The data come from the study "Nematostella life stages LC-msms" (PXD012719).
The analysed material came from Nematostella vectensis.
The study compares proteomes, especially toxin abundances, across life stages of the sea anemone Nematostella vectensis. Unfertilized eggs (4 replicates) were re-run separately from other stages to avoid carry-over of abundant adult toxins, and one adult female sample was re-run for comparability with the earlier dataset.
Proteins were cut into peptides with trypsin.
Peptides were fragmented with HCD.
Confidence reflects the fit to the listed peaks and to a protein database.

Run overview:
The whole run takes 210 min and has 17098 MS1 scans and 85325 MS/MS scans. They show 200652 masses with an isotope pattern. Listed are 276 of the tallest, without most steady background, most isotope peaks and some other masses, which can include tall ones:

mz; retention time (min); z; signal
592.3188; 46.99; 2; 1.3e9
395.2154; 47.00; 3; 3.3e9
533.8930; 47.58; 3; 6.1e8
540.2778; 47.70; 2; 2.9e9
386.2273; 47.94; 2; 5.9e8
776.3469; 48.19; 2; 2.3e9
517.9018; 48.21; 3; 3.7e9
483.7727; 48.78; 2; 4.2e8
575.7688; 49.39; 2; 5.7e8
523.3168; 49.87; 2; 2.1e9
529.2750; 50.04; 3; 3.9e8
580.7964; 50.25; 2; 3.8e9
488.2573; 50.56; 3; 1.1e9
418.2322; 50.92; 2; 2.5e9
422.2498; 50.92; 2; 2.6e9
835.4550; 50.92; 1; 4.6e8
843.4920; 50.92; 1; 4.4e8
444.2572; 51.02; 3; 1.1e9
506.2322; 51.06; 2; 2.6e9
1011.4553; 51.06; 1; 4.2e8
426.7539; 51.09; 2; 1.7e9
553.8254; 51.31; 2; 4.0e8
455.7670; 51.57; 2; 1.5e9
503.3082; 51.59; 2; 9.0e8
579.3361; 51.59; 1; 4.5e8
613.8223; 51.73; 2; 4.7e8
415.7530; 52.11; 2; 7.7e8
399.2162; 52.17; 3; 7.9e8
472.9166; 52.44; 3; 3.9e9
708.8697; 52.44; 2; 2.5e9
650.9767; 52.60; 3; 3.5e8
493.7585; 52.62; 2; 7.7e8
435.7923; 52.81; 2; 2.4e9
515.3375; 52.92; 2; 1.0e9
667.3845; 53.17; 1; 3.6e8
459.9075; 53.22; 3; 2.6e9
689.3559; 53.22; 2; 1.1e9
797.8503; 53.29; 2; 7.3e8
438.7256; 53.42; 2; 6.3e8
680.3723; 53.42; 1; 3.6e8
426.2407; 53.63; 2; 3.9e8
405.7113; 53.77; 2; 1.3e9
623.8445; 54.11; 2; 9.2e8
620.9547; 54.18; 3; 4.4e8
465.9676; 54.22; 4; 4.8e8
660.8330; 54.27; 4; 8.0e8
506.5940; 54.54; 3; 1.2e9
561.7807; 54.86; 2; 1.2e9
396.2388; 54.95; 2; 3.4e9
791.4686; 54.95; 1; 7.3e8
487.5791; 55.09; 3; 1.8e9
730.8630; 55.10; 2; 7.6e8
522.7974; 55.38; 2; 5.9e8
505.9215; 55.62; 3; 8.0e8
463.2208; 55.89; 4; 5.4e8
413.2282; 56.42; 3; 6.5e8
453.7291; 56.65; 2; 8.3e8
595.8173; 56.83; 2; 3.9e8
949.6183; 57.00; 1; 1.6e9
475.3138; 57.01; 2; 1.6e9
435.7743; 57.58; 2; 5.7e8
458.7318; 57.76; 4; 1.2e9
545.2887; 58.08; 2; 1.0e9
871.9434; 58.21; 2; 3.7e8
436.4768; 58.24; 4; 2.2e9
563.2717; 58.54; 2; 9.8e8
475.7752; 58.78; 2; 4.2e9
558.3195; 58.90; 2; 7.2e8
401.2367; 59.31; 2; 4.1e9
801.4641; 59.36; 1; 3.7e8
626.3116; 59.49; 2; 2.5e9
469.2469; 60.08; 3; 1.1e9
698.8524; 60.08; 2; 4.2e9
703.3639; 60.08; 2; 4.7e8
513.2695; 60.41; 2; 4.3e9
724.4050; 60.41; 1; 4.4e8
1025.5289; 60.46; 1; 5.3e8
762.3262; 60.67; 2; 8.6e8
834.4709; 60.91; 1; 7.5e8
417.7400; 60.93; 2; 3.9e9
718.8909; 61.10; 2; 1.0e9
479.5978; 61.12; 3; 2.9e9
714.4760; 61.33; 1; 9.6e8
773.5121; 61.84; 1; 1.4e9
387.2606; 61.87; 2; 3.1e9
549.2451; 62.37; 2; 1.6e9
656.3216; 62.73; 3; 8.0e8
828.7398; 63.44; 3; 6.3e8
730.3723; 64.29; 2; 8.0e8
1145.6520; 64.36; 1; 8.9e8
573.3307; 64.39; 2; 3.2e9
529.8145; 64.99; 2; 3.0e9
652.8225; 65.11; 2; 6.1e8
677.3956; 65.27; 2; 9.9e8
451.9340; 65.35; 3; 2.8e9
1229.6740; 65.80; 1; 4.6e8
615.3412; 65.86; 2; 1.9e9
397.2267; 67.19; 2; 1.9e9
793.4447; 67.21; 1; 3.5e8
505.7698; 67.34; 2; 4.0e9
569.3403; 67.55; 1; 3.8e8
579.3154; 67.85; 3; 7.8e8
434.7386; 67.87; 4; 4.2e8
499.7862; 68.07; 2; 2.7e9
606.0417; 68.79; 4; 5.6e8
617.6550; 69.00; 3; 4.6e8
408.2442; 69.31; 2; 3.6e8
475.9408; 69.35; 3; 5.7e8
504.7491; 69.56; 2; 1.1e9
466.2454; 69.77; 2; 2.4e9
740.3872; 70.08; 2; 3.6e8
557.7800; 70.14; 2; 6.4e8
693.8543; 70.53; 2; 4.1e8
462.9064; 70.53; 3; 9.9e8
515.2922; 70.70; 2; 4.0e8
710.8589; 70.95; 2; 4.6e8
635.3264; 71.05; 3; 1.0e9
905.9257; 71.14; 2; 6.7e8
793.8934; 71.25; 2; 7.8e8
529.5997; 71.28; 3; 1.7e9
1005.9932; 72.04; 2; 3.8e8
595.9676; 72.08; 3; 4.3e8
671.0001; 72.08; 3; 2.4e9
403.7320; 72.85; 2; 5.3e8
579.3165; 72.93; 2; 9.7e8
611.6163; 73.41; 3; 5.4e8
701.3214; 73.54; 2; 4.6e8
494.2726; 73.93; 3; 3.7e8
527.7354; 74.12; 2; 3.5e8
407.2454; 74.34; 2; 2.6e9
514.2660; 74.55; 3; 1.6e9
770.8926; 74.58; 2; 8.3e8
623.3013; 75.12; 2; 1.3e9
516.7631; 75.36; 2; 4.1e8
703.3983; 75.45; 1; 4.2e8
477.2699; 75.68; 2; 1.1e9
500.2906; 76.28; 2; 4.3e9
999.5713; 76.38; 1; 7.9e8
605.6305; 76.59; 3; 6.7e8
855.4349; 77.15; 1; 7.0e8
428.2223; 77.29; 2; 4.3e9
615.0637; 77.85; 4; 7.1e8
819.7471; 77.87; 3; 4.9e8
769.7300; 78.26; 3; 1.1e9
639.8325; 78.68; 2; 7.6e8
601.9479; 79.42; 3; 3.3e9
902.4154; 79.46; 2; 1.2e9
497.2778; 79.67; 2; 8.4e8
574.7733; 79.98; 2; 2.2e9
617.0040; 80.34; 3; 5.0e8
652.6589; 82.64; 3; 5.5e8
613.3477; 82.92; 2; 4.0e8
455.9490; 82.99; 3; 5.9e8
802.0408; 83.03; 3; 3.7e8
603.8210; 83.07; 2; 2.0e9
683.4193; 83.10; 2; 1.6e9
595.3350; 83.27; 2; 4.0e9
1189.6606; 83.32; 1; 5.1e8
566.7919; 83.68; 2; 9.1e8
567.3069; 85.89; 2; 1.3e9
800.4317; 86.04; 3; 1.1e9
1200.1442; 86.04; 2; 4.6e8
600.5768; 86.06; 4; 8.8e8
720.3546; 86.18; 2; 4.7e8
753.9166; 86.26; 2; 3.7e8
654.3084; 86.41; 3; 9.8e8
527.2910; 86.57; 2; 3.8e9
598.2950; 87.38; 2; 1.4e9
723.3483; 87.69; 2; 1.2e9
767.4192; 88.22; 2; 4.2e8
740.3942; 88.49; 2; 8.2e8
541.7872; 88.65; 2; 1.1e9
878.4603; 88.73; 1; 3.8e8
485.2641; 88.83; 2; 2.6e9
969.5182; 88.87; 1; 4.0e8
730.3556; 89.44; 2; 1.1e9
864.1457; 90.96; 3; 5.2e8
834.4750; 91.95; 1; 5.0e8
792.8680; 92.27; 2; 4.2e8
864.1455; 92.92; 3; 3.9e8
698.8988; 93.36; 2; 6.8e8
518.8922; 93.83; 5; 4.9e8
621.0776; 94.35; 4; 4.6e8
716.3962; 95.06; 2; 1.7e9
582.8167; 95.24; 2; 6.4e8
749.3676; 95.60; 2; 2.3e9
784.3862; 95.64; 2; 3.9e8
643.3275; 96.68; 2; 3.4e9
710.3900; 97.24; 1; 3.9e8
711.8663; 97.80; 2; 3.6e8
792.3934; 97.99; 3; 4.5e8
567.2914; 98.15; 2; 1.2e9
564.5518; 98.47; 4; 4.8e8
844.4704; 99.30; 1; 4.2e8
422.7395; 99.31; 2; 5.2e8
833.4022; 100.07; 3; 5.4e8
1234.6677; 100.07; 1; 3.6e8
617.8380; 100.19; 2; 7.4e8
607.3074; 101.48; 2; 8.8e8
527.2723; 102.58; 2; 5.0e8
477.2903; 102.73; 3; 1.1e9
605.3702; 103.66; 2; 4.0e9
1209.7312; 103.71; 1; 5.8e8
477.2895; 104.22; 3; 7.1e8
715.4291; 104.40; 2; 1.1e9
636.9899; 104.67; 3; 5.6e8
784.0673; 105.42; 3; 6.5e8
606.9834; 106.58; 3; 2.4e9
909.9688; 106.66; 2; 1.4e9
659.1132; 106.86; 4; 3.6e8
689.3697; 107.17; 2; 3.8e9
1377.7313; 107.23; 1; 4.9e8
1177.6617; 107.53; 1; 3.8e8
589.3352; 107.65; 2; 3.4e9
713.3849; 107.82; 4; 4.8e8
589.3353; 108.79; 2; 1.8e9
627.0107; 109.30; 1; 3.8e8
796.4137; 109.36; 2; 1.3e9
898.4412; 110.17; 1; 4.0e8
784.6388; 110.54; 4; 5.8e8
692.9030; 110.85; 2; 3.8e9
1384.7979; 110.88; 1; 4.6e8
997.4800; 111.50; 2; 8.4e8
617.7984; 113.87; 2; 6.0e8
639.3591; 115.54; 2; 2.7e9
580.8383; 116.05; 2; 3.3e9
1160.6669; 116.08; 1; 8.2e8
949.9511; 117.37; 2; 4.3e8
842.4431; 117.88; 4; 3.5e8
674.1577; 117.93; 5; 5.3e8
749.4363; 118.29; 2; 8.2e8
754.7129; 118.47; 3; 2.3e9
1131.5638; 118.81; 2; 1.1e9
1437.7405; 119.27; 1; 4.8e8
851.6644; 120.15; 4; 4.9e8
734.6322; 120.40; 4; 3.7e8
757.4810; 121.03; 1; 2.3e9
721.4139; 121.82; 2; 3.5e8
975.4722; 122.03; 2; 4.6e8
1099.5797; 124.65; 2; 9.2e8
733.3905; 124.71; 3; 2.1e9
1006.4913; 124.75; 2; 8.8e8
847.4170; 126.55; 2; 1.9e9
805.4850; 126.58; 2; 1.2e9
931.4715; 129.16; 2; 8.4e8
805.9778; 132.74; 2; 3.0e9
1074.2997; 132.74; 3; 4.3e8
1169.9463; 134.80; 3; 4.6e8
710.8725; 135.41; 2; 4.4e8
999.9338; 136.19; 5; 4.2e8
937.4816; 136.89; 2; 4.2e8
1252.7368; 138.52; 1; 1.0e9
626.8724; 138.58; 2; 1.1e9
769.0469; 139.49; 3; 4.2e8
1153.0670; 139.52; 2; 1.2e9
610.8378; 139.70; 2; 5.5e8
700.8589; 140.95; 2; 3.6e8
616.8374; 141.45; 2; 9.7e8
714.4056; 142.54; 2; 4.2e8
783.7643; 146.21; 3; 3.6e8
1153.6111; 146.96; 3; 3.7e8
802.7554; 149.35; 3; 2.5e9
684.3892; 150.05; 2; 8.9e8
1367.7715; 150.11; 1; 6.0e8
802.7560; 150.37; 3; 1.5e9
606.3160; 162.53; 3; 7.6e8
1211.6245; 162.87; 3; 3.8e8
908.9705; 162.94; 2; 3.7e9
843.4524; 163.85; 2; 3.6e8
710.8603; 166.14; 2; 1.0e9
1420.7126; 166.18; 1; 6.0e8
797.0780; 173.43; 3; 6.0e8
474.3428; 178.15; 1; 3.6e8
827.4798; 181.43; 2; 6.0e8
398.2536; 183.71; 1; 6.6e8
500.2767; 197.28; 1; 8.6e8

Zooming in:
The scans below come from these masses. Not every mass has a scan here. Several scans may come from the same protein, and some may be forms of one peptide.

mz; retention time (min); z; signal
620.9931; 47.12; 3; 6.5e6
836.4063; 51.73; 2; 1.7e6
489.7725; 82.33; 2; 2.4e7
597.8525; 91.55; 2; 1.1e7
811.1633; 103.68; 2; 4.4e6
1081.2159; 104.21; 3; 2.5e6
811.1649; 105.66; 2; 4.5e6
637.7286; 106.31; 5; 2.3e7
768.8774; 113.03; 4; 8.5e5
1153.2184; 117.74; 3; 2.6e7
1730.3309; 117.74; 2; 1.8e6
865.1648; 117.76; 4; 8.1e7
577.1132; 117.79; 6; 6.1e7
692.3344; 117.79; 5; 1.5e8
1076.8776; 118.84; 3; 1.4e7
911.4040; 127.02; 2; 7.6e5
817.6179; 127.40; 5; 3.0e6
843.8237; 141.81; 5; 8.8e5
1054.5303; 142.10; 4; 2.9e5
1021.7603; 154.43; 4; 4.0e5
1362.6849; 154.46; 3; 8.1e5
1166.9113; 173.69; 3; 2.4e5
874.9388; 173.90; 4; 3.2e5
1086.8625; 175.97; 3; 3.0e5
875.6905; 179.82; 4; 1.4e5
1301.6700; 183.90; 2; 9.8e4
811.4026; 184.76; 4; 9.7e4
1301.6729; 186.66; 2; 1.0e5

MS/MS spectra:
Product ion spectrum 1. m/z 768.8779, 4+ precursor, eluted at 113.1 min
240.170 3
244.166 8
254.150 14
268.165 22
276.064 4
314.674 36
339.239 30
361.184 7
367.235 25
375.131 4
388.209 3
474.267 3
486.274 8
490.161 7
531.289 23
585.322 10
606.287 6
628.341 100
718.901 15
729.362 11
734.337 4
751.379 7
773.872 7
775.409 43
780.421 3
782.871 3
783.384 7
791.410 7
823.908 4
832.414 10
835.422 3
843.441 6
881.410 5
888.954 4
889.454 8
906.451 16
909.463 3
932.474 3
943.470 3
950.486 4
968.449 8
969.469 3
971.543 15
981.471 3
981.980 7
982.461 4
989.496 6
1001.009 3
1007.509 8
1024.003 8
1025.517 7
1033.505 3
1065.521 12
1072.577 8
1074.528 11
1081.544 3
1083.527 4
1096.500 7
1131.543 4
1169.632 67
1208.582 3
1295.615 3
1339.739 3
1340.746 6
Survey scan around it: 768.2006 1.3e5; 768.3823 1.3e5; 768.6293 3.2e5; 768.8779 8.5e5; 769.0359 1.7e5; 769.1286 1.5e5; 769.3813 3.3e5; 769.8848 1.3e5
Top candidate: C[+57.0215]DVDIRKDLYANTVLSGGSTMFPGIADR selected as M+1
Chance of being right: 0.99
Marked peaks: 268.165 = internal PGI; 276.064 = b2; 314.674 = y6^2; 361.184 = y3; 375.131 = b3; 388.209 = y7^2; 474.267 = y4; 490.161 = b4; 531.289 = y5; 628.341 = y6; 773.872 = b13-18^2; 775.409 = y7; 782.871 = b13^2; 823.908 = b14-17^2; 832.414 = b14^2; 888.954 = b15^2; 889.454 = b15^2 isotope; 906.451 = y8; 932.474 = b16^2; 989.496 = b18^2; 1007.509 = y9; 1024.003 = b19-18^2; 1074.528 = b20-18^2; 1083.527 = b20^2; 1208.582 = y12; 1295.615 = y13

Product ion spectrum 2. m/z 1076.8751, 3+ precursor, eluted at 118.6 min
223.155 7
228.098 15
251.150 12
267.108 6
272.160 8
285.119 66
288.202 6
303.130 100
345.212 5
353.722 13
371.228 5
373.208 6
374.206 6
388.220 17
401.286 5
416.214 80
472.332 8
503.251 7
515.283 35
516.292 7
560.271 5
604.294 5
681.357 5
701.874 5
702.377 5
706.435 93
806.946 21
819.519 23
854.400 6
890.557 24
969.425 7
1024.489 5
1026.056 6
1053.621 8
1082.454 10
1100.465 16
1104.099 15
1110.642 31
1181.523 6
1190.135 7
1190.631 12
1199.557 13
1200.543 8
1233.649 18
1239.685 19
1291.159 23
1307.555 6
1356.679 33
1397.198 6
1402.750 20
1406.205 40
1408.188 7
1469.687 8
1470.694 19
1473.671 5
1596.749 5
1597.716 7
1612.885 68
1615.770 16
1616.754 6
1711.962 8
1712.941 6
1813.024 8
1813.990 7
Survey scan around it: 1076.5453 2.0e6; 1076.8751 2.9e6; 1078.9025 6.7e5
Top candidate: [+43.0058]-TTGIVM[+15.9949]DSGDGVSHTVPIYEGYALPHAILR
Chance of being right: 0.85
Not ruled out: something unlisted, 0.15
Marked peaks: 228.098 = b2-18; 272.160 = internal TGI; 285.119 = b3-18; 288.202 = y2; 303.130 = b3; 345.212 = y6-17^2; 353.722 = y6^2; 371.228 = internal TGIV; 374.206 = internal PIY; 388.220 = a4; 401.286 = y3; 416.214 = b4; 503.251 = internal PIYE; 515.283 = b5; 560.271 = internal PIYEG; 701.874 = y12^2; 702.377 = y12^2 isotope; 706.435 = y6; 806.946 = y14^2; 819.519 = y7; 890.557 = y8; 1053.621 = y9; 1110.642 = y10; 1239.685 = y11; 1402.750 = y12; 1612.885 = y14; 1711.962 = y15

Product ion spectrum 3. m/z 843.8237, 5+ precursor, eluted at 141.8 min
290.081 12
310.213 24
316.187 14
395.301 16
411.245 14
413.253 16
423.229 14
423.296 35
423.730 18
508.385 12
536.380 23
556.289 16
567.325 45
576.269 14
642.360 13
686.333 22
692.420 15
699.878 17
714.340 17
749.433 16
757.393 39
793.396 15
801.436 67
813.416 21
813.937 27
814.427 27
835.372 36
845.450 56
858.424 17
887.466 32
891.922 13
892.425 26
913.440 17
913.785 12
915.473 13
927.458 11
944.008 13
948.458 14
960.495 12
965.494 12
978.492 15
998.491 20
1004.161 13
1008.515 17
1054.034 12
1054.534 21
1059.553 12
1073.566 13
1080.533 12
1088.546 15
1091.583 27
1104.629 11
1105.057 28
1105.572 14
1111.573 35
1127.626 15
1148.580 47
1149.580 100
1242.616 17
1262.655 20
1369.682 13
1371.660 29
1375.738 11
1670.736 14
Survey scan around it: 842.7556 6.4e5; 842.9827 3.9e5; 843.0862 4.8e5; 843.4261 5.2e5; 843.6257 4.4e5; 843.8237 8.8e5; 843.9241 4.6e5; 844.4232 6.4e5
Top candidate: KYSVWIGGSILASLSTFQQMWISKQEYDESGPAIVHR selected as M+3
Chance of being right: 0.20
Not ruled out: KYSVWIGGSILASLSTFQQ[+0.9840]MWISKQEYDESGPAIVHR selected as M+2, 0.20; KYSVWIGGSILASLSTFQ[+0.9840]QMWISKQEYDESGPAIVHR selected as M+2, 0.15; something unlisted, 0.45
Either deamidation, or the instrument picked a heavier isotope.
Marked peaks for the first candidate: 411.245 = y3; 692.420 = y6; 749.433 = y7; 858.424 = y15^2; 960.495 = b9-18; 965.494 = y9; 978.492 = b9; 1073.566 = b10-18; 1080.533 = y10; 1091.583 = b10

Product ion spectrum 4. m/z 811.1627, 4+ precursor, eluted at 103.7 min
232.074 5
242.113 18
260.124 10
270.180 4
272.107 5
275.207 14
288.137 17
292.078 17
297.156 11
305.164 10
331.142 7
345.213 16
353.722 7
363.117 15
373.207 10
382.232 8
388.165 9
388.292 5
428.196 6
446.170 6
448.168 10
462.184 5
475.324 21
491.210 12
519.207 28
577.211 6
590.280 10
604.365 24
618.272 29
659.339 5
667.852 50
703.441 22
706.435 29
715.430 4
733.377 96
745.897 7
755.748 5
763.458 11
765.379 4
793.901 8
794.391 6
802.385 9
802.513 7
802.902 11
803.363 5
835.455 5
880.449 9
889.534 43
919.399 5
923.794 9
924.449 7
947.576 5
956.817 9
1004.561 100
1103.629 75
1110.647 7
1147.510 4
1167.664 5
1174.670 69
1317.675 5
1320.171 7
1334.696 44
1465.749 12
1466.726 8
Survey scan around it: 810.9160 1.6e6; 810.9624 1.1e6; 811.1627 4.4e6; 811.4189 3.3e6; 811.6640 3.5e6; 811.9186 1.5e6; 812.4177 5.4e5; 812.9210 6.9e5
Top candidate: TTGVVFDSGDGVSHNVPIYEGYALPH[+57.0215]AILR
Chance of being right: 0.30
Not ruled out: something unlisted, 0.70
Marked peaks: 242.113 = b3-18; 260.124 = b3; 382.232 = y6^2; 763.458 = y6; 835.455 = y14^2; 947.576 = y8; 1110.647 = y9; 1167.664 = y10

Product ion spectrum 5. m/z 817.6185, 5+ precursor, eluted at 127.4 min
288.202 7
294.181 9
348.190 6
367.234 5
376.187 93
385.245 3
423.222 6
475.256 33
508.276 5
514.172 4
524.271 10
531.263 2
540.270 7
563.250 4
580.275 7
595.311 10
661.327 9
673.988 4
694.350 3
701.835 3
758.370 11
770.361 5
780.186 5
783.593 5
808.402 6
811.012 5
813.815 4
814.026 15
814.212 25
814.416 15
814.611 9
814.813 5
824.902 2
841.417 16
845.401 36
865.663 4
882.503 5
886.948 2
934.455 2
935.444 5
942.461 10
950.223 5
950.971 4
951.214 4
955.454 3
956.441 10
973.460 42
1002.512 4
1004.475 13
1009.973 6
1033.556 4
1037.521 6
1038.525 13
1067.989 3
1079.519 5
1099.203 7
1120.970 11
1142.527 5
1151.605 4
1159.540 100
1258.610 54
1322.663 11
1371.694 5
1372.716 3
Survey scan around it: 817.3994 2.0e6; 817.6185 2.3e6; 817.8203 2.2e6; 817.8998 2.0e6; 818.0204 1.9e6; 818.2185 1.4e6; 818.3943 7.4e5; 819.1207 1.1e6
Top candidate: GILSLRYPIEHGIVTNWDDMEKIWHHTFYNELR selected as M+1
Chance of being right: 0.85
Not ruled out: something unlisted, 0.15
Marked peaks: 288.202 = y2; 531.263 = y8-18^2; 540.270 = y8^2; 694.350 = y5; 701.835 = y10^2; 758.370 = y11^2; 813.815 = prec-18^5; 841.417 = y6; 882.503 = b16^2; 886.948 = y13^2; 935.444 = y22^3; 942.461 = y7; 1009.973 = y15^2; 1079.519 = y8

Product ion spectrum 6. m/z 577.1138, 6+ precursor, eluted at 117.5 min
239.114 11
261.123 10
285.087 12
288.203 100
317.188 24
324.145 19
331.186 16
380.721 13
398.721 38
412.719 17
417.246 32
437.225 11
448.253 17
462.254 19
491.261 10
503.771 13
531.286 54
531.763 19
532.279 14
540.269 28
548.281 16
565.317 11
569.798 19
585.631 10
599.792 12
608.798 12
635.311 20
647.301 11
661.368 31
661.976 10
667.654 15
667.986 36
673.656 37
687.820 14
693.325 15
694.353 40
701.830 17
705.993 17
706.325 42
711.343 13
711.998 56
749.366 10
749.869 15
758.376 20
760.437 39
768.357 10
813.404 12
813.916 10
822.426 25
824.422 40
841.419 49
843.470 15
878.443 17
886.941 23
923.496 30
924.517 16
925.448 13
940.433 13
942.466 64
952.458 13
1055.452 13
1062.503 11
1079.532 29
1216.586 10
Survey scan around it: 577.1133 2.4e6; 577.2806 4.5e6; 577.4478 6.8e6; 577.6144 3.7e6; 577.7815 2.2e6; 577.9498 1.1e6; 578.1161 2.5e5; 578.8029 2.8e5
Top candidate: YPIE[+14.0157]HGIVTNWDDMEKIWHHTFYNELR
Chance of being right: 0.85
Not ruled out: something unlisted, 0.15
Marked peaks: 239.114 = internal HT; 261.123 = b2; 288.203 = y2; 324.145 = internal WH; 412.719 = b7^2; 417.246 = y3; 462.254 = b8^2; 491.261 = internal PIE[+14.0157]H; 503.771 = b9-18^2; 531.286 = y4; 540.269 = y8^2; 548.281 = internal PIE[+14.0157]HG; 569.798 = b10^2; 599.792 = y9-18^2; 608.798 = y9^2; 635.311 = y14^3; 661.368 = internal PIE[+14.0157]HGI; 673.656 = y15^3; 693.325 = b6-18; 694.353 = y5; 701.830 = y10^2; 711.343 = b6; 711.998 = y16^3; 749.366 = y11-18^2; 749.869 = y11-17^2; 758.376 = y11^2; 813.916 = y12-17^2; 822.426 = y12^2; 824.422 = b7; 841.419 = y6; 878.443 = y13-17^2; 886.941 = y13^2; 923.496 = b8; 925.448 = y7-17; 942.466 = y7; 952.458 = y14^2; 1062.503 = y8-17; 1079.532 = y8; 1216.586 = y9

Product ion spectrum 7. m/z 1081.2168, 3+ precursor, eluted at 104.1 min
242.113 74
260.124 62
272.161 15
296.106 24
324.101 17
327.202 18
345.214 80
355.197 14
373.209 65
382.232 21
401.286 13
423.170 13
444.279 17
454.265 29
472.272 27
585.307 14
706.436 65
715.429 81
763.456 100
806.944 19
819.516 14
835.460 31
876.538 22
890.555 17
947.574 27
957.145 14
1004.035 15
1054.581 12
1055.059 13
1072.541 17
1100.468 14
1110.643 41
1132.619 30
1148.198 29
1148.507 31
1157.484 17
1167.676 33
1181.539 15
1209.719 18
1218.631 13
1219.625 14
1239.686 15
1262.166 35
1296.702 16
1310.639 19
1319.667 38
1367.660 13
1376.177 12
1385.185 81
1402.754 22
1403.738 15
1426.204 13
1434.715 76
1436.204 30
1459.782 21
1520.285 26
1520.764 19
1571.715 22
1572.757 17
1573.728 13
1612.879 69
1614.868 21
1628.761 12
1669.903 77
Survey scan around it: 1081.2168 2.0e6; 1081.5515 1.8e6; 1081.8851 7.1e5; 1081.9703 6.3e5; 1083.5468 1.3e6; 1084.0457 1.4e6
Top candidate: TTGVVFDSGDGVSH[+57.0215]NVPIYEGYALPHAILR
Chance of being right: 0.20
Not ruled out: TTGVVFDSGDGVSHNVPIYEGYALPH[+57.0215]AILR, 0.10; something unlisted, 0.70
These differ only in where the modification sits.
Marked peaks for the first candidate: 242.113 = b3-18; 260.124 = b3; 401.286 = y3; 706.436 = y6; 806.944 = y14^2; 819.516 = y7; 890.555 = y8; 1110.643 = y10; 1239.686 = y11; 1310.639 = y24-17^2; 1402.754 = y12; 1520.285 = y28^2; 1612.879 = y14

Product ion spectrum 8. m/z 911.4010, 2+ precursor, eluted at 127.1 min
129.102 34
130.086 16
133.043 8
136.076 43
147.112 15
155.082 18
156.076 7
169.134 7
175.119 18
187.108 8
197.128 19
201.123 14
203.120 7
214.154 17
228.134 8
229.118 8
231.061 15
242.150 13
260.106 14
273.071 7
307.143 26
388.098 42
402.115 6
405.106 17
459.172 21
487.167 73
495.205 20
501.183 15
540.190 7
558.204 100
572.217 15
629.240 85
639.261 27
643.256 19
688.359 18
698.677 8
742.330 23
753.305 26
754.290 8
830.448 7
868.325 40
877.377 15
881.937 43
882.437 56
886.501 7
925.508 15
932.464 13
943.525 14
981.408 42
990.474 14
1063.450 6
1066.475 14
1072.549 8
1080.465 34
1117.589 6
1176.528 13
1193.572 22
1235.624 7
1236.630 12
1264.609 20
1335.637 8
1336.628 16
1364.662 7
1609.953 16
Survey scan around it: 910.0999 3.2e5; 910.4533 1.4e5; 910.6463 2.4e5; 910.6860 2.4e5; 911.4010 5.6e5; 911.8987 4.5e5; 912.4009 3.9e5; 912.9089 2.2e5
Top candidate: [+42.0106]-DDDVAALVIDNGSGMC[+57.0215]K
Chance of being right: 0.99
Marked peaks: 129.102 = y1-18; 130.086 = y1-17; 133.043 = imm. C(cam); 147.112 = y1; 201.123 = internal ID-28; 229.118 = internal ID; 231.061 = internal DD; 242.150 = internal VAA; 273.071 = b2; 307.143 = y2; 388.098 = b3; 459.172 = a4; 487.167 = b4; 495.205 = y4; 540.190 = b5-18; 558.204 = b5; 629.240 = b6; 639.261 = y6; 742.330 = b7; 753.305 = y7; 868.325 = y8; 981.408 = y9; 1063.450 = y10-17; 1176.528 = y11-17; 1193.572 = y11; 1264.609 = y12; 1335.637 = y13

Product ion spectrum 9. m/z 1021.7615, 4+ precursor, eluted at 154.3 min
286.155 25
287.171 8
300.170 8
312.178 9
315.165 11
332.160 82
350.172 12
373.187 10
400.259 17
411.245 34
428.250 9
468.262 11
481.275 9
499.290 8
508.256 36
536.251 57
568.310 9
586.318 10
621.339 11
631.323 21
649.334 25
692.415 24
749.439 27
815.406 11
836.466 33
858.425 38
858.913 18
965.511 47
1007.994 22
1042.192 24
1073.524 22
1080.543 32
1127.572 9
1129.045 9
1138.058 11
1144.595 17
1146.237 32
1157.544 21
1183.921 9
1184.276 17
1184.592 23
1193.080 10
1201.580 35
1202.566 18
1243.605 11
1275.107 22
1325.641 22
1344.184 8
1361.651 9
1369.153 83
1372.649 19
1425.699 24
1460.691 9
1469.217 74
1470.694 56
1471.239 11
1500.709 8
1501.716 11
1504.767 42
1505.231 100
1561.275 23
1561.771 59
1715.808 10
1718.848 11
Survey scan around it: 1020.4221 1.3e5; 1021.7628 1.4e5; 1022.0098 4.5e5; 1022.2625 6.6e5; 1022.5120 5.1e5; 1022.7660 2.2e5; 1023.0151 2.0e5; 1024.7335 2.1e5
Top candidate: YSVWIGGSILASLSTFQQMWISKQEYDESGPAIVHR
Chance of being right: 0.99
Marked peaks: 286.155 = internal VW; 300.170 = internal WI; 312.178 = y2; 315.165 = internal IGGS; 332.160 = b3-18; 350.172 = b3; 373.187 = internal SVW; 411.245 = y3; 508.256 = a4; 536.251 = b4; 621.339 = a5; 631.323 = b5-18; 649.334 = b5; 692.415 = y6; 749.439 = y7; 836.466 = y8; 858.425 = y15^2; 965.511 = y9; 1007.994 = y17^2; 1073.524 = y18^2; 1080.543 = y10; 1129.045 = y19-17^2; 1193.080 = y20-17^2; 1201.580 = y20^2; 1243.605 = y11; 1275.107 = y21^2; 1325.641 = y22^2; 1369.153 = y23^2; 1372.649 = y12; 1425.699 = y24^2; 1460.691 = y25-17^2; 1469.217 = y25^2; 1500.709 = y13; 1501.716 = y13 isotope; 1561.275 = y27^2; 1561.771 = y27^2 isotope

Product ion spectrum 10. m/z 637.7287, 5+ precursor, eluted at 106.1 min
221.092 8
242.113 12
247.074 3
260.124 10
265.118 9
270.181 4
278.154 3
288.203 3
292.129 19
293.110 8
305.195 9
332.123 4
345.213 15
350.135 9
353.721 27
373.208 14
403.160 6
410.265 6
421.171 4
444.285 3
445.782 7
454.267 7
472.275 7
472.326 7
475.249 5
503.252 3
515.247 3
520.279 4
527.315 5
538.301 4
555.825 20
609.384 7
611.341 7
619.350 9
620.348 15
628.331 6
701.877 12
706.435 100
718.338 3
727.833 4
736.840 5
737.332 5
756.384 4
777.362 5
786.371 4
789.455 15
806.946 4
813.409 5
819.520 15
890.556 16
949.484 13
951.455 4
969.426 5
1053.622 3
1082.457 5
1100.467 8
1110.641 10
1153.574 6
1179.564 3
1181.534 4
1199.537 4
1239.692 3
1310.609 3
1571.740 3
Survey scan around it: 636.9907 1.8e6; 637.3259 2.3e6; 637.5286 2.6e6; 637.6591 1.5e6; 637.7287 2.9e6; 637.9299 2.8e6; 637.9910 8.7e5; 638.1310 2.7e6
Top candidate: TTGIVMDSGDGVTHTVPIYEGYALPHAIIR selected as M+1
Chance of being right: 0.90
Marked peaks: 221.092 = internal GY; 242.113 = b3-18; 247.074 = internal MD; 260.124 = b3; 270.181 = internal GIV; 288.203 = y2; 292.129 = internal GYA; 305.195 = y5^2; 332.123 = internal YEG-18; 345.213 = a4; 350.135 = internal YEG; 353.721 = y6^2; 373.208 = b4; 410.265 = y7^2; 421.171 = internal EGYA; 444.285 = a5; 445.782 = y8^2; 454.267 = b5-18; 472.275 = b5; 472.326 = y4; 503.252 = internal PIYE; 527.315 = y9^2; 538.301 = y14^3; 555.825 = y10^2; 609.384 = y5; 611.341 = y11-18^2; 620.348 = y11^2; 701.877 = y12^2; 706.435 = y6; 718.338 = b7; 727.833 = b15-18^2; 736.840 = b15^2; 777.362 = b16-18^2; 786.371 = b16^2; 806.946 = y14^2; 819.520 = y7; 890.556 = y8; 1053.622 = y9; 1110.641 = y10; 1239.692 = y11; 1571.740 = b16

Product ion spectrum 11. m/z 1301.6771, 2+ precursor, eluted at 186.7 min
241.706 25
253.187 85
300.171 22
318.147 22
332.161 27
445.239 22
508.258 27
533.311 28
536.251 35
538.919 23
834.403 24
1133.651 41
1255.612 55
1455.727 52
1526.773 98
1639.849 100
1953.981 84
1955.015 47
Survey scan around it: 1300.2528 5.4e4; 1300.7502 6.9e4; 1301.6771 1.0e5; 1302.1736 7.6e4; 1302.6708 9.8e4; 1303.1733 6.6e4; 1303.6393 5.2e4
Top candidate: YSVWIGGSILASLSTFQQMWISK
Chance of being right: 0.85
Not ruled out: something unlisted, 0.15
Marked peaks: 300.171 = internal WI; 332.161 = b3-18; 508.258 = a4; 533.311 = y4; 536.251 = b4; 1255.612 = y10; 1455.727 = y12; 1526.773 = y13; 1639.849 = y14

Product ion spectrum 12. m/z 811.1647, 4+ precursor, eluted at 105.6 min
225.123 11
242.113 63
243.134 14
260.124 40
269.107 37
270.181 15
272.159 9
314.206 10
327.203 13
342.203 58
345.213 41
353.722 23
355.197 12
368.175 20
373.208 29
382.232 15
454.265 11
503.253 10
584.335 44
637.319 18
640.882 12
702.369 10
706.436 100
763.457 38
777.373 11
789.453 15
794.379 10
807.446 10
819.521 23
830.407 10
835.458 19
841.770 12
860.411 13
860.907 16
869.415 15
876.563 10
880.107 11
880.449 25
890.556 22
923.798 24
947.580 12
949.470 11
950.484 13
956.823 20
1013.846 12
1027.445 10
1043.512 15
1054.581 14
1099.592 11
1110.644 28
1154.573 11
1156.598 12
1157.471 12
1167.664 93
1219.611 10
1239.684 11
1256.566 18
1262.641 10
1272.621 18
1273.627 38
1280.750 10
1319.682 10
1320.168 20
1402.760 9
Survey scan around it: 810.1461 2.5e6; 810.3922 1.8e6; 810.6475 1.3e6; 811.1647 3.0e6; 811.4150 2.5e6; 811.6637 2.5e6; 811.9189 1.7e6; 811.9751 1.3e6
Top candidate: TTGVVFDSGDGVSHNVPIYEGYALPH[+57.0215]AILR
Chance of being right: 0.25
Not ruled out: TTGVVFDSGDGVSH[+57.0215]NVPIYEGYALPHAILR, 0.05; something unlisted, 0.70
These differ only in where the modification sits.
Marked peaks for the first candidate: 242.113 = b3-18; 260.124 = b3; 382.232 = y6^2; 503.253 = internal PIYE; 584.335 = y10^2; 763.457 = y6; 835.458 = y14^2; 947.580 = y8; 1013.846 = y28^3; 1110.644 = y9; 1167.664 = y10

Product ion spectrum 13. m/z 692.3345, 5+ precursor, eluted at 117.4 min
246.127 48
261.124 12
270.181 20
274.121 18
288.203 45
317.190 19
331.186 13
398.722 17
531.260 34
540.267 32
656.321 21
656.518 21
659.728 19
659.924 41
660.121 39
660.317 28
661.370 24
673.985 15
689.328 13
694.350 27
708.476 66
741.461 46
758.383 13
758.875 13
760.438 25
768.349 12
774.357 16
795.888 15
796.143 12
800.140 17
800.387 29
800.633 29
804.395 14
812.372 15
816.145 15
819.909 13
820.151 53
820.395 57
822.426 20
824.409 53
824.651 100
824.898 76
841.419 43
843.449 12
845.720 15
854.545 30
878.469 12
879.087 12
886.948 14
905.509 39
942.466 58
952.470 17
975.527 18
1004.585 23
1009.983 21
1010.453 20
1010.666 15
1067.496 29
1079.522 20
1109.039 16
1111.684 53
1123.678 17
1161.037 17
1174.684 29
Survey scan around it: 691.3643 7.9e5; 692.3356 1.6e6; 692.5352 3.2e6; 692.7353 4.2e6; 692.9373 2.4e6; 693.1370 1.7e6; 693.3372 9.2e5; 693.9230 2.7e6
The same neutral mass as scan 6, in a different charge state and at about the same time. Recurring here: that scan's y6, y7, y8, y8^2, y11^2, y12^2, y13^2 and y14^2.
Top candidate: YPIE[+14.0157]HGIVTNWDDMEKIWHHTFYNELR
Chance of being right: 0.70
Not ruled out: YPIEHGIVTNWD[+14.0157]DMEKIWHHTFYNELR, 0.05; something unlisted, 0.25
These differ only in where the modification sits.
Marked peaks for the first candidate: 261.124 = b2; 270.181 = internal GIV; 288.203 = y2; 531.260 = y8-18^2; 540.267 = y8^2; 661.370 = internal PIE[+14.0157]HGI; 694.350 = y5; 758.383 = y11^2; 822.426 = y12^2; 841.419 = y6; 845.720 = y19^3; 886.948 = y13^2; 942.466 = y7; 952.470 = y14^2; 1009.983 = y15^2; 1067.496 = y16^2; 1079.522 = y8

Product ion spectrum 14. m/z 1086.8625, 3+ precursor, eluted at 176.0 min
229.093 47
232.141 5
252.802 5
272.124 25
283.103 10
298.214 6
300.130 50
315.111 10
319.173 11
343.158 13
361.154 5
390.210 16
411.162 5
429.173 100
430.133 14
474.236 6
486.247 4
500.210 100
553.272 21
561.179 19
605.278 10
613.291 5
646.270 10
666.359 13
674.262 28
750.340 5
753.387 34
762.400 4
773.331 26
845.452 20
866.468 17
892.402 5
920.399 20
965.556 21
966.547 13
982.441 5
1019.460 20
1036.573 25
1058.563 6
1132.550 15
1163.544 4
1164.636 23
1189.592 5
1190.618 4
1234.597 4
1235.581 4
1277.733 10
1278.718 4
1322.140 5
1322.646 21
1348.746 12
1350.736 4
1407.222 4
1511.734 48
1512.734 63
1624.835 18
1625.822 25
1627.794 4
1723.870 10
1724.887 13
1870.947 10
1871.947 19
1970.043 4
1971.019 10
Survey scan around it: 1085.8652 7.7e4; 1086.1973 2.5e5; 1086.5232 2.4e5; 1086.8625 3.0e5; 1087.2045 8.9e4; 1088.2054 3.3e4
Top candidate: MTQIMFETFN[+0.9840]SPAM[+15.9949]YVAIQAVLSLYASGR selected as M+2
Chance of being right: 0.85
Not ruled out: MTQIMFETFNSPAM[+15.9949]YVAIQAVLSLYASGR selected as M+3, 0.05
Either deamidation, or the instrument picked a heavier isotope.
Marked peaks for the first candidate: 232.141 = y2; 319.173 = y3; 361.154 = b3; 390.210 = y4; 474.236 = b4; 553.272 = y5; 605.278 = b5; 666.359 = y6; 753.387 = y7; 866.468 = y8; 965.556 = y9; 982.441 = b8; 1036.573 = y10; 1164.636 = y11; 1277.733 = y12; 1348.746 = y13; 1512.734 = y27^2

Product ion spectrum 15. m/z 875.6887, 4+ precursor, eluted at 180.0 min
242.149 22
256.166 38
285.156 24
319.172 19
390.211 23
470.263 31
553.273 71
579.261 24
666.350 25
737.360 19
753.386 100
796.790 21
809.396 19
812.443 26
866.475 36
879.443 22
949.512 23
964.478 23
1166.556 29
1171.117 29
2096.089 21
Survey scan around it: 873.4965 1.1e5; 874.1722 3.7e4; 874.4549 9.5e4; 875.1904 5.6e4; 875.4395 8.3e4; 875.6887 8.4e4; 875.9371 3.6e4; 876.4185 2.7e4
Top candidate: EKMTQIMFETFNSPAMYVAIQAVLSLYASGR selected as M+3
Chance of being right: 0.45
Not ruled out: EKMTQIMFETFN[+0.9840]SPAMYVAIQAVLSLYASGR selected as M+2, 0.10; something unlisted, 0.45
Either deamidation, or the instrument picked a heavier isotope.
Marked peaks for the first candidate: 242.149 = internal QI; 319.172 = y3; 390.211 = y4; 553.273 = y5; 666.350 = y6; 753.386 = y7; 866.475 = y8; 1171.117 = y22-18^2

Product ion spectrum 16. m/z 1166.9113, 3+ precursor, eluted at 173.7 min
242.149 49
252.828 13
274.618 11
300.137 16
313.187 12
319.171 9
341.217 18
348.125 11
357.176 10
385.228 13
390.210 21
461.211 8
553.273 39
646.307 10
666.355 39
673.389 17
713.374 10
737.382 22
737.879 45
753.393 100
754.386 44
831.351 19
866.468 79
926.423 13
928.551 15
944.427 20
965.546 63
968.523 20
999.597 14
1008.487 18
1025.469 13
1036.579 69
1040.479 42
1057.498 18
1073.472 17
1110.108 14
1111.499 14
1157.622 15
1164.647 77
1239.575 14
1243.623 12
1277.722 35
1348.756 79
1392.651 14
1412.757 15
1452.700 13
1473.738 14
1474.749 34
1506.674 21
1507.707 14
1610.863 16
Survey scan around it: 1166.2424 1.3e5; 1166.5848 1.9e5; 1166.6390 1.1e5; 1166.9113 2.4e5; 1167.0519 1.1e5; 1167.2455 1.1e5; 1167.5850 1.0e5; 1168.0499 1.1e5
Top candidate: EKMTQIMFETFN[+0.9840]SPAMYVAIQAVLSLYASGR selected as M+1
Chance of being right: 0.75
Not ruled out: EKMTQIMFETFNSPAMYVAIQAVLSLYASGR selected as M+2, 0.15
Either deamidation, or the instrument picked a heavier isotope.
Marked peaks for the first candidate: 242.149 = internal QI; 300.137 = internal PAM; 313.187 = internal AIQ; 319.171 = y3; 390.210 = y4; 553.273 = y5; 666.355 = y6; 713.374 = b6-18; 753.393 = y7; 866.468 = y8; 944.427 = b16^2; 965.546 = y9; 1036.579 = y10; 1164.647 = y11; 1239.575 = b10; 1277.722 = y12; 1348.756 = y13; 1610.863 = y15

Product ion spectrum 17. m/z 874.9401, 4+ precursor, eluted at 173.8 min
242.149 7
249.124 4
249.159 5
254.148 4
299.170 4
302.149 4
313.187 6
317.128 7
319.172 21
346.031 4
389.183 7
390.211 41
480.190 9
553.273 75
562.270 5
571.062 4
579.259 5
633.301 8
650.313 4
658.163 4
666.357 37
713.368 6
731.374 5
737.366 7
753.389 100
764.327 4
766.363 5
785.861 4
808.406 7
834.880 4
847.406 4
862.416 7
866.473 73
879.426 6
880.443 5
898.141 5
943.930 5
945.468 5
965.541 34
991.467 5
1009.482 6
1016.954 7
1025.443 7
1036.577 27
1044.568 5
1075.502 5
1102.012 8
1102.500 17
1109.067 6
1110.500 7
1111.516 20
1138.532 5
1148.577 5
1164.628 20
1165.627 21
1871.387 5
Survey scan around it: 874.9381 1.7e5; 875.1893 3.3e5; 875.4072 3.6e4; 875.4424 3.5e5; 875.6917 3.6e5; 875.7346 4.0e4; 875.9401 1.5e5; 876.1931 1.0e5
Top candidate: EKMTQIMFETFNSPAMYVAIQAVLSLYASGR
Chance of being right: 0.99
Marked peaks: 242.149 = internal QI; 249.124 = internal TF; 299.170 = internal QAV; 302.149 = y3-17; 313.187 = internal AIQ; 319.172 = y3; 389.183 = b3; 390.211 = y4; 553.273 = y5; 562.270 = internal PAMYV; 666.357 = y6; 713.368 = b6-18; 731.374 = b6; 753.389 = y7; 862.416 = b7; 866.473 = y8; 943.930 = b16^2; 965.541 = y9; 991.467 = b8-18; 1009.482 = b8; 1016.954 = b17-17^2; 1036.577 = y10; 1102.012 = b19-17^2; 1110.500 = b19^2; 1138.532 = b9; 1164.628 = y11; 1165.627 = y11 isotope

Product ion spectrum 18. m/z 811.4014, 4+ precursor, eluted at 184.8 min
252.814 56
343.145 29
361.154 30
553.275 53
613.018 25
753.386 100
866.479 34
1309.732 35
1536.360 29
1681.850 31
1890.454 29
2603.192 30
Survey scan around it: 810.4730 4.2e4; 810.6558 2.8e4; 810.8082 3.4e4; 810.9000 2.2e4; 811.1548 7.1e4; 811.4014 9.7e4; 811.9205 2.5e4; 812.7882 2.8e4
Top candidate: MTQIMFETFN[+0.9840]SPAMYVAIQAVLSLYASGR selected as M+2
Chance of being right: 0.40
Not ruled out: MTQIMFETFNSPAMYVAIQ[+0.9840]AVLSLYASGR selected as M+2, 0.10; MTQIMFETFNSPAMYVAIQAVLSLYASGR selected as M+3, 0.05; something unlisted, 0.45
Either deamidation, or the instrument picked a heavier isotope.
Marked peaks for the first candidate: 343.145 = b3-18; 361.154 = b3; 553.275 = y5; 753.386 = y7; 866.479 = y8

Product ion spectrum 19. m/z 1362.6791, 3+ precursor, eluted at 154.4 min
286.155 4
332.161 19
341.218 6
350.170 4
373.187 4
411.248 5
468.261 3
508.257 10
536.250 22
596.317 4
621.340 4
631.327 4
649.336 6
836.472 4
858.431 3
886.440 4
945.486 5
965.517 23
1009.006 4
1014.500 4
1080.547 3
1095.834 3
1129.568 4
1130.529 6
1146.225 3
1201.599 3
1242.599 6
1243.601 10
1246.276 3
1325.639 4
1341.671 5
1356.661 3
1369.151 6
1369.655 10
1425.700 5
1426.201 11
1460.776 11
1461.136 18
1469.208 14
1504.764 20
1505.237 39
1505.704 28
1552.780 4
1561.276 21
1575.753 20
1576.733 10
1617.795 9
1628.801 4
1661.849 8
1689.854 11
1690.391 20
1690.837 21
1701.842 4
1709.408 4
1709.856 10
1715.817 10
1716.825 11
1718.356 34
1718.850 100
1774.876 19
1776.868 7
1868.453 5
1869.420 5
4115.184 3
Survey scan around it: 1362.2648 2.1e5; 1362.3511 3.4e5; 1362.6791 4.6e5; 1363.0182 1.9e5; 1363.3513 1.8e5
Top candidate: YSVWIGGSILASLSTFQQMWISKQEYDESGPAIVHR selected as M+2
Chance of being right: 0.99
Marked peaks: 332.161 = b3-18; 350.170 = b3; 373.187 = internal SVW; 411.248 = y3; 508.257 = a4; 536.250 = b4; 621.340 = a5; 631.327 = b5-18; 649.336 = b5; 836.472 = y8; 858.431 = y15^2; 945.486 = b9-18; 965.517 = y9; 1080.547 = y10; 1201.599 = y20^2; 1243.601 = y11; 1325.639 = y22^2; 1369.151 = y23^2; 1369.655 = y23^2 isotope; 1425.700 = y24^2; 1426.201 = y24^2 isotope; 1469.208 = y25^2; 1552.780 = y27-17^2; 1561.276 = y27^2; 1617.795 = y28^2; 1628.801 = y14; 1689.854 = y30^2; 1709.856 = y31-17^2; 1715.817 = y15; 1716.825 = y15 isotope; 1718.356 = y31^2; 1718.850 = y31^2 isotope; 1774.876 = y32^2

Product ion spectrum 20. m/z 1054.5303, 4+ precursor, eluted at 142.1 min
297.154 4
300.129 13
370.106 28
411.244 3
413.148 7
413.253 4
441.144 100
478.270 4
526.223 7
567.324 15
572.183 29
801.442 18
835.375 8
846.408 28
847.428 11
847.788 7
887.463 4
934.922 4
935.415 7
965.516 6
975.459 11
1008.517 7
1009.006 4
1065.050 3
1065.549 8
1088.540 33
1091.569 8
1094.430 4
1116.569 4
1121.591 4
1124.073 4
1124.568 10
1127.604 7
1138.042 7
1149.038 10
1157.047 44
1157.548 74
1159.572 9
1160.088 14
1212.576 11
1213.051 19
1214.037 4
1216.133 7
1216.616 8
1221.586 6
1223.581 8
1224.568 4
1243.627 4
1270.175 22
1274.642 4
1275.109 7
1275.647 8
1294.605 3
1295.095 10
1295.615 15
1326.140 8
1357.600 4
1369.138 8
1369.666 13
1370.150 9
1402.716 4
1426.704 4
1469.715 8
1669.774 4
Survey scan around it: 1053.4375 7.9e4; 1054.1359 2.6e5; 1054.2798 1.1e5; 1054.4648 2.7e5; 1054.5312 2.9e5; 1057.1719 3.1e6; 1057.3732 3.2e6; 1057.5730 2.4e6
Top candidate: KYSVWIGGSILASLSTFQQMWISKQEYDESGPAIVHR selected as M+3
Chance of being right: 0.15
Not ruled out: KYSVWIGGSILASLSTFQQMWISKQ[+0.9840]EYDESGPAIVHR selected as M+2, 0.15; KYSVWIGGSILASLSTFQQ[+0.9840]MWISKQEYDESGPAIVHR selected as M+2, 0.15; something unlisted, 0.55
Either deamidation, or the instrument picked a heavier isotope.
Marked peaks for the first candidate: 411.244 = y3; 478.270 = b4; 965.516 = y9; 1091.569 = b10; 1243.627 = y11; 1275.109 = y21^2; 1369.138 = y23^2

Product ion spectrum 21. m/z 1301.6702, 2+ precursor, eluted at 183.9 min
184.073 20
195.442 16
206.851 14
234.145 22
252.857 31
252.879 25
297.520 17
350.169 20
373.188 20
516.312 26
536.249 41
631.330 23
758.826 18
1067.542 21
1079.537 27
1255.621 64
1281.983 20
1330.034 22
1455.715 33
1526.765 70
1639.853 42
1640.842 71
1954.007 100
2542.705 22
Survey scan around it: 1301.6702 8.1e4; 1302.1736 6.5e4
Same precursor as scan 11, but 3 min earlier. Shared peaks include that scan's b4, y10, y12, y13 and y14.
Top candidate: YSVWIGGSILASLSTFQQMWISK
Chance of being right: 0.85
Not ruled out: something unlisted, 0.15
Marked peaks: 234.145 = y2; 350.169 = b3; 373.188 = internal SVW; 536.249 = b4; 631.330 = b5-18; 1067.542 = y8; 1255.621 = y10; 1455.715 = y12; 1526.765 = y13; 1639.853 = y14; 1954.007 = y18

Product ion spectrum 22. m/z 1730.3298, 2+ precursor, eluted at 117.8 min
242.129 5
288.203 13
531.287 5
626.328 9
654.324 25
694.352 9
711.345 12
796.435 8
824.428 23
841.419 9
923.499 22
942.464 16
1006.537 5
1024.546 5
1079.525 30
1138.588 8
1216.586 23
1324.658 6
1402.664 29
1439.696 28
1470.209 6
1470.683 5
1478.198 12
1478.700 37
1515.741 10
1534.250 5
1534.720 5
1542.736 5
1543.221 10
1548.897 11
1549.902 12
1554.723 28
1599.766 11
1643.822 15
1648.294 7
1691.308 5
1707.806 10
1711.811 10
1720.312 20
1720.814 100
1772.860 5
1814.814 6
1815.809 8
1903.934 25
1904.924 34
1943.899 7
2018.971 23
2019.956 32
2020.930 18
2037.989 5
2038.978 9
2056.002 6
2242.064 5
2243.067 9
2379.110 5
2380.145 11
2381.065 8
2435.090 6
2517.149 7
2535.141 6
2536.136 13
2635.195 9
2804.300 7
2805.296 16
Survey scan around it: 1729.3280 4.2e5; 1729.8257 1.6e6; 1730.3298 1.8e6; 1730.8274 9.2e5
Relative to scan 6, this peptide measures about 2.01 Da heavier. The peaks in common include that scan's y2, y4, y5, y6, y7, y8 and y9.
Top candidate: YPIEH[+15.9949]GIVTNWDDMEKIWHHTFYNELR
Chance of being right: 0.50
Not ruled out: YP[+15.9949]IEHGIVTNWDDMEKIWHHTFYNELR, 0.30; YPIEHGIVTNW[+15.9949]DDMEKIWHHTFYNELR, 0.05; something unlisted, 0.15
These differ only in where the modification sits.
Marked peaks for the first candidate: 288.203 = y2; 531.287 = y4; 694.352 = y5; 841.419 = y6; 942.464 = y7; 1079.525 = y8; 1216.586 = y9; 1402.664 = y10; 1470.683 = y23-17^2; 1515.741 = y11; 1534.720 = y24-18^2; 1643.822 = y12; 1772.860 = y13; 1903.934 = y14; 1904.924 = y14 isotope; 2018.971 = y15; 2381.065 = b19; 2517.149 = y19-18; 2535.141 = y19; 2536.136 = y19 isotope; 2804.300 = y22; 2805.296 = y22 isotope

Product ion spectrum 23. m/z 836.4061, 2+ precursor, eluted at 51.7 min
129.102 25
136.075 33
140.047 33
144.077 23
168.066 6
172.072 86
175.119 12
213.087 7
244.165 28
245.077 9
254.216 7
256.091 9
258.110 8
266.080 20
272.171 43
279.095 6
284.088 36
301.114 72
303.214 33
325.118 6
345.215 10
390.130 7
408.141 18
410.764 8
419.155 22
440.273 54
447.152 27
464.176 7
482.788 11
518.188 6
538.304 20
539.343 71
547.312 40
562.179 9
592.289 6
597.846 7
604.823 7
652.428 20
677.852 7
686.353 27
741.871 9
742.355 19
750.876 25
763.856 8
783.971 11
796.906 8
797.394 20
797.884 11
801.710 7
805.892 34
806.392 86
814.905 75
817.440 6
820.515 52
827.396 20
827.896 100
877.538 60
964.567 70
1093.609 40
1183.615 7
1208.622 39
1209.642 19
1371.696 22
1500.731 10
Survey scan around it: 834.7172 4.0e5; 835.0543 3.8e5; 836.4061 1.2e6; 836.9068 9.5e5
Top candidate: [+43.0058]-QEYDESGPAIVHRK
Chance of being right: 0.75
Not ruled out: something unlisted, 0.25
Marked peaks: 129.102 = y1-18; 136.075 = imm. Y; 144.077 = a1; 172.072 = b1; 245.077 = internal DE; 279.095 = internal YD; 284.088 = b2-17; 301.114 = b2; 303.214 = y2; 390.130 = internal EYD-18; 408.141 = internal EYD; 410.764 = y7^2; 440.273 = y3; 447.152 = b3-17; 464.176 = b3; 482.788 = y9^2; 538.304 = y10-18^2; 539.343 = y4; 547.312 = y10^2; 562.179 = b4-17; 604.823 = y11^2; 652.428 = y5; 686.353 = y12^2; 741.871 = y13-18^2; 742.355 = y13-17^2; 750.876 = y13^2; 820.515 = y7; 827.396 = prec-18^2; 827.896 = prec-17^2; 877.538 = y8; 964.567 = y9; 1093.609 = y10; 1371.696 = y12; 1500.731 = y13

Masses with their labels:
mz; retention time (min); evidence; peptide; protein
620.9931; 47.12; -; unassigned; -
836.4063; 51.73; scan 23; [+43.0058]-QEYDESGPAIVHRK (uncertain); a variant or close relative of Actin (A7RU31), if the peptide is right
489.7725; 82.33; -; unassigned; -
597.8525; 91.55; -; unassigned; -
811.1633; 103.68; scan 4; TTGVVFDSGDGVSHNVPIYEGYALPH[+57.0215]AILR (only a guess); a variant or close relative of Actin (A7RU31), if the peptide is right
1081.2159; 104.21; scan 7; TTGVVFDSGDGVSH[+57.0215]NVPIYEGYALPHAILR (only a guess); a variant or close relative of Actin (A7RU31), if the peptide is right
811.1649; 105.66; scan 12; TTGVVFDSGDGVSHNVPIYEGYALPH[+57.0215]AILR (only a guess); a variant or close relative of Actin (A7RU31), if the peptide is right
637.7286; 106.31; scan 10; TTGIVMDSGDGVTHTVPIYEGYALPHAIIR selected as M+1; Actin (A7RU31)
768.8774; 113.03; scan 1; C[+57.0215]DVDIRKDLYANTVLSGGSTMFPGIADR selected as M+1; a variant or close relative of Actin (A7RU31)
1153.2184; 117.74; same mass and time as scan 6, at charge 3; YPIE[+14.0157]HGIVTNWDDMEKIWHHTFYNELR; Actin (A7RU31)
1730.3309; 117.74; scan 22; YPIEH[+15.9949]GIVTNWDDMEKIWHHTFYNELR (site uncertain); Actin (A7RU31)
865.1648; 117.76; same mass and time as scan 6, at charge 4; YPIE[+14.0157]HGIVTNWDDMEKIWHHTFYNELR; Actin (A7RU31)
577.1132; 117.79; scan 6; YPIE[+14.0157]HGIVTNWDDMEKIWHHTFYNELR; Actin (A7RU31)
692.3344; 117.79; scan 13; YPIE[+14.0157]HGIVTNWDDMEKIWHHTFYNELR (uncertain); Actin (A7RU31), if the peptide is right
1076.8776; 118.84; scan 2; [+43.0058]-TTGIVM[+15.9949]DSGDGVSHTVPIYEGYALPHAILR; a variant or close relative of Actin (A7RU31)
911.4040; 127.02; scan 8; [+42.0106]-DDDVAALVIDNGSGMC[+57.0215]K; a variant or close relative of Actin (A7RU31)
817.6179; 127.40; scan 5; GILSLRYPIEHGIVTNWDDMEKIWHHTFYNELR selected as M+1; a variant or close relative of Actin (A7RU31)
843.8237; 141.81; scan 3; KYSVWIGGSILASLSTFQQMWISKQEYDESGPAIVHR selected as M+3 (only a guess); a variant or close relative of Actin (A7RU31), if the peptide is right
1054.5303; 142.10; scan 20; KYSVWIGGSILASLSTFQQMWISKQEYDESGPAIVHR selected as M+3 (only a guess); a variant or close relative of Actin (A7RU31), if the peptide is right
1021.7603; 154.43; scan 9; YSVWIGGSILASLSTFQQMWISKQEYDESGPAIVHR; a variant or close relative of Actin (A7RU31)
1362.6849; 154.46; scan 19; YSVWIGGSILASLSTFQQMWISKQEYDESGPAIVHR selected as M+2; a variant or close relative of Actin (A7RU31)
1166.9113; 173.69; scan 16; EKMTQIMFETFN[+0.9840]SPAMYVAIQAVLSLYASGR selected as M+1 (uncertain); Actin (A7RU31)
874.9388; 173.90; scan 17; EKMTQIMFETFNSPAMYVAIQAVLSLYASGR; Actin (A7RU31)
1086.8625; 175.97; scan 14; MTQIMFETFN[+0.9840]SPAM[+15.9949]YVAIQAVLSLYASGR selected as M+2; Actin (A7RU31)
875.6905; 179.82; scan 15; EKMTQIMFETFNSPAMYVAIQAVLSLYASGR selected as M+3 (only a guess); Actin (A7RU31), if the peptide is right
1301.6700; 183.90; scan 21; YSVWIGGSILASLSTFQQMWISK; Actin (A7RU31)
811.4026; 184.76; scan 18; MTQIMFETFN[+0.9840]SPAMYVAIQAVLSLYASGR selected as M+2 (only a guess); Actin (A7RU31), if the peptide is right
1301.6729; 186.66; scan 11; YSVWIGGSILASLSTFQQMWISK; Actin (A7RU31)

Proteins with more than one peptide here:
- Scans 1, 2, 5, 6, 8, 9, 10, 11, 14, 16, 17, 19, 21 and 22: 10 peptides of Actin (NEMVEDRAFT_v1g234494, A7RU31) or of its close relatives. Scans 3, 4, 7, 12, 13, 15, 18, 20 and 23 may belong here too.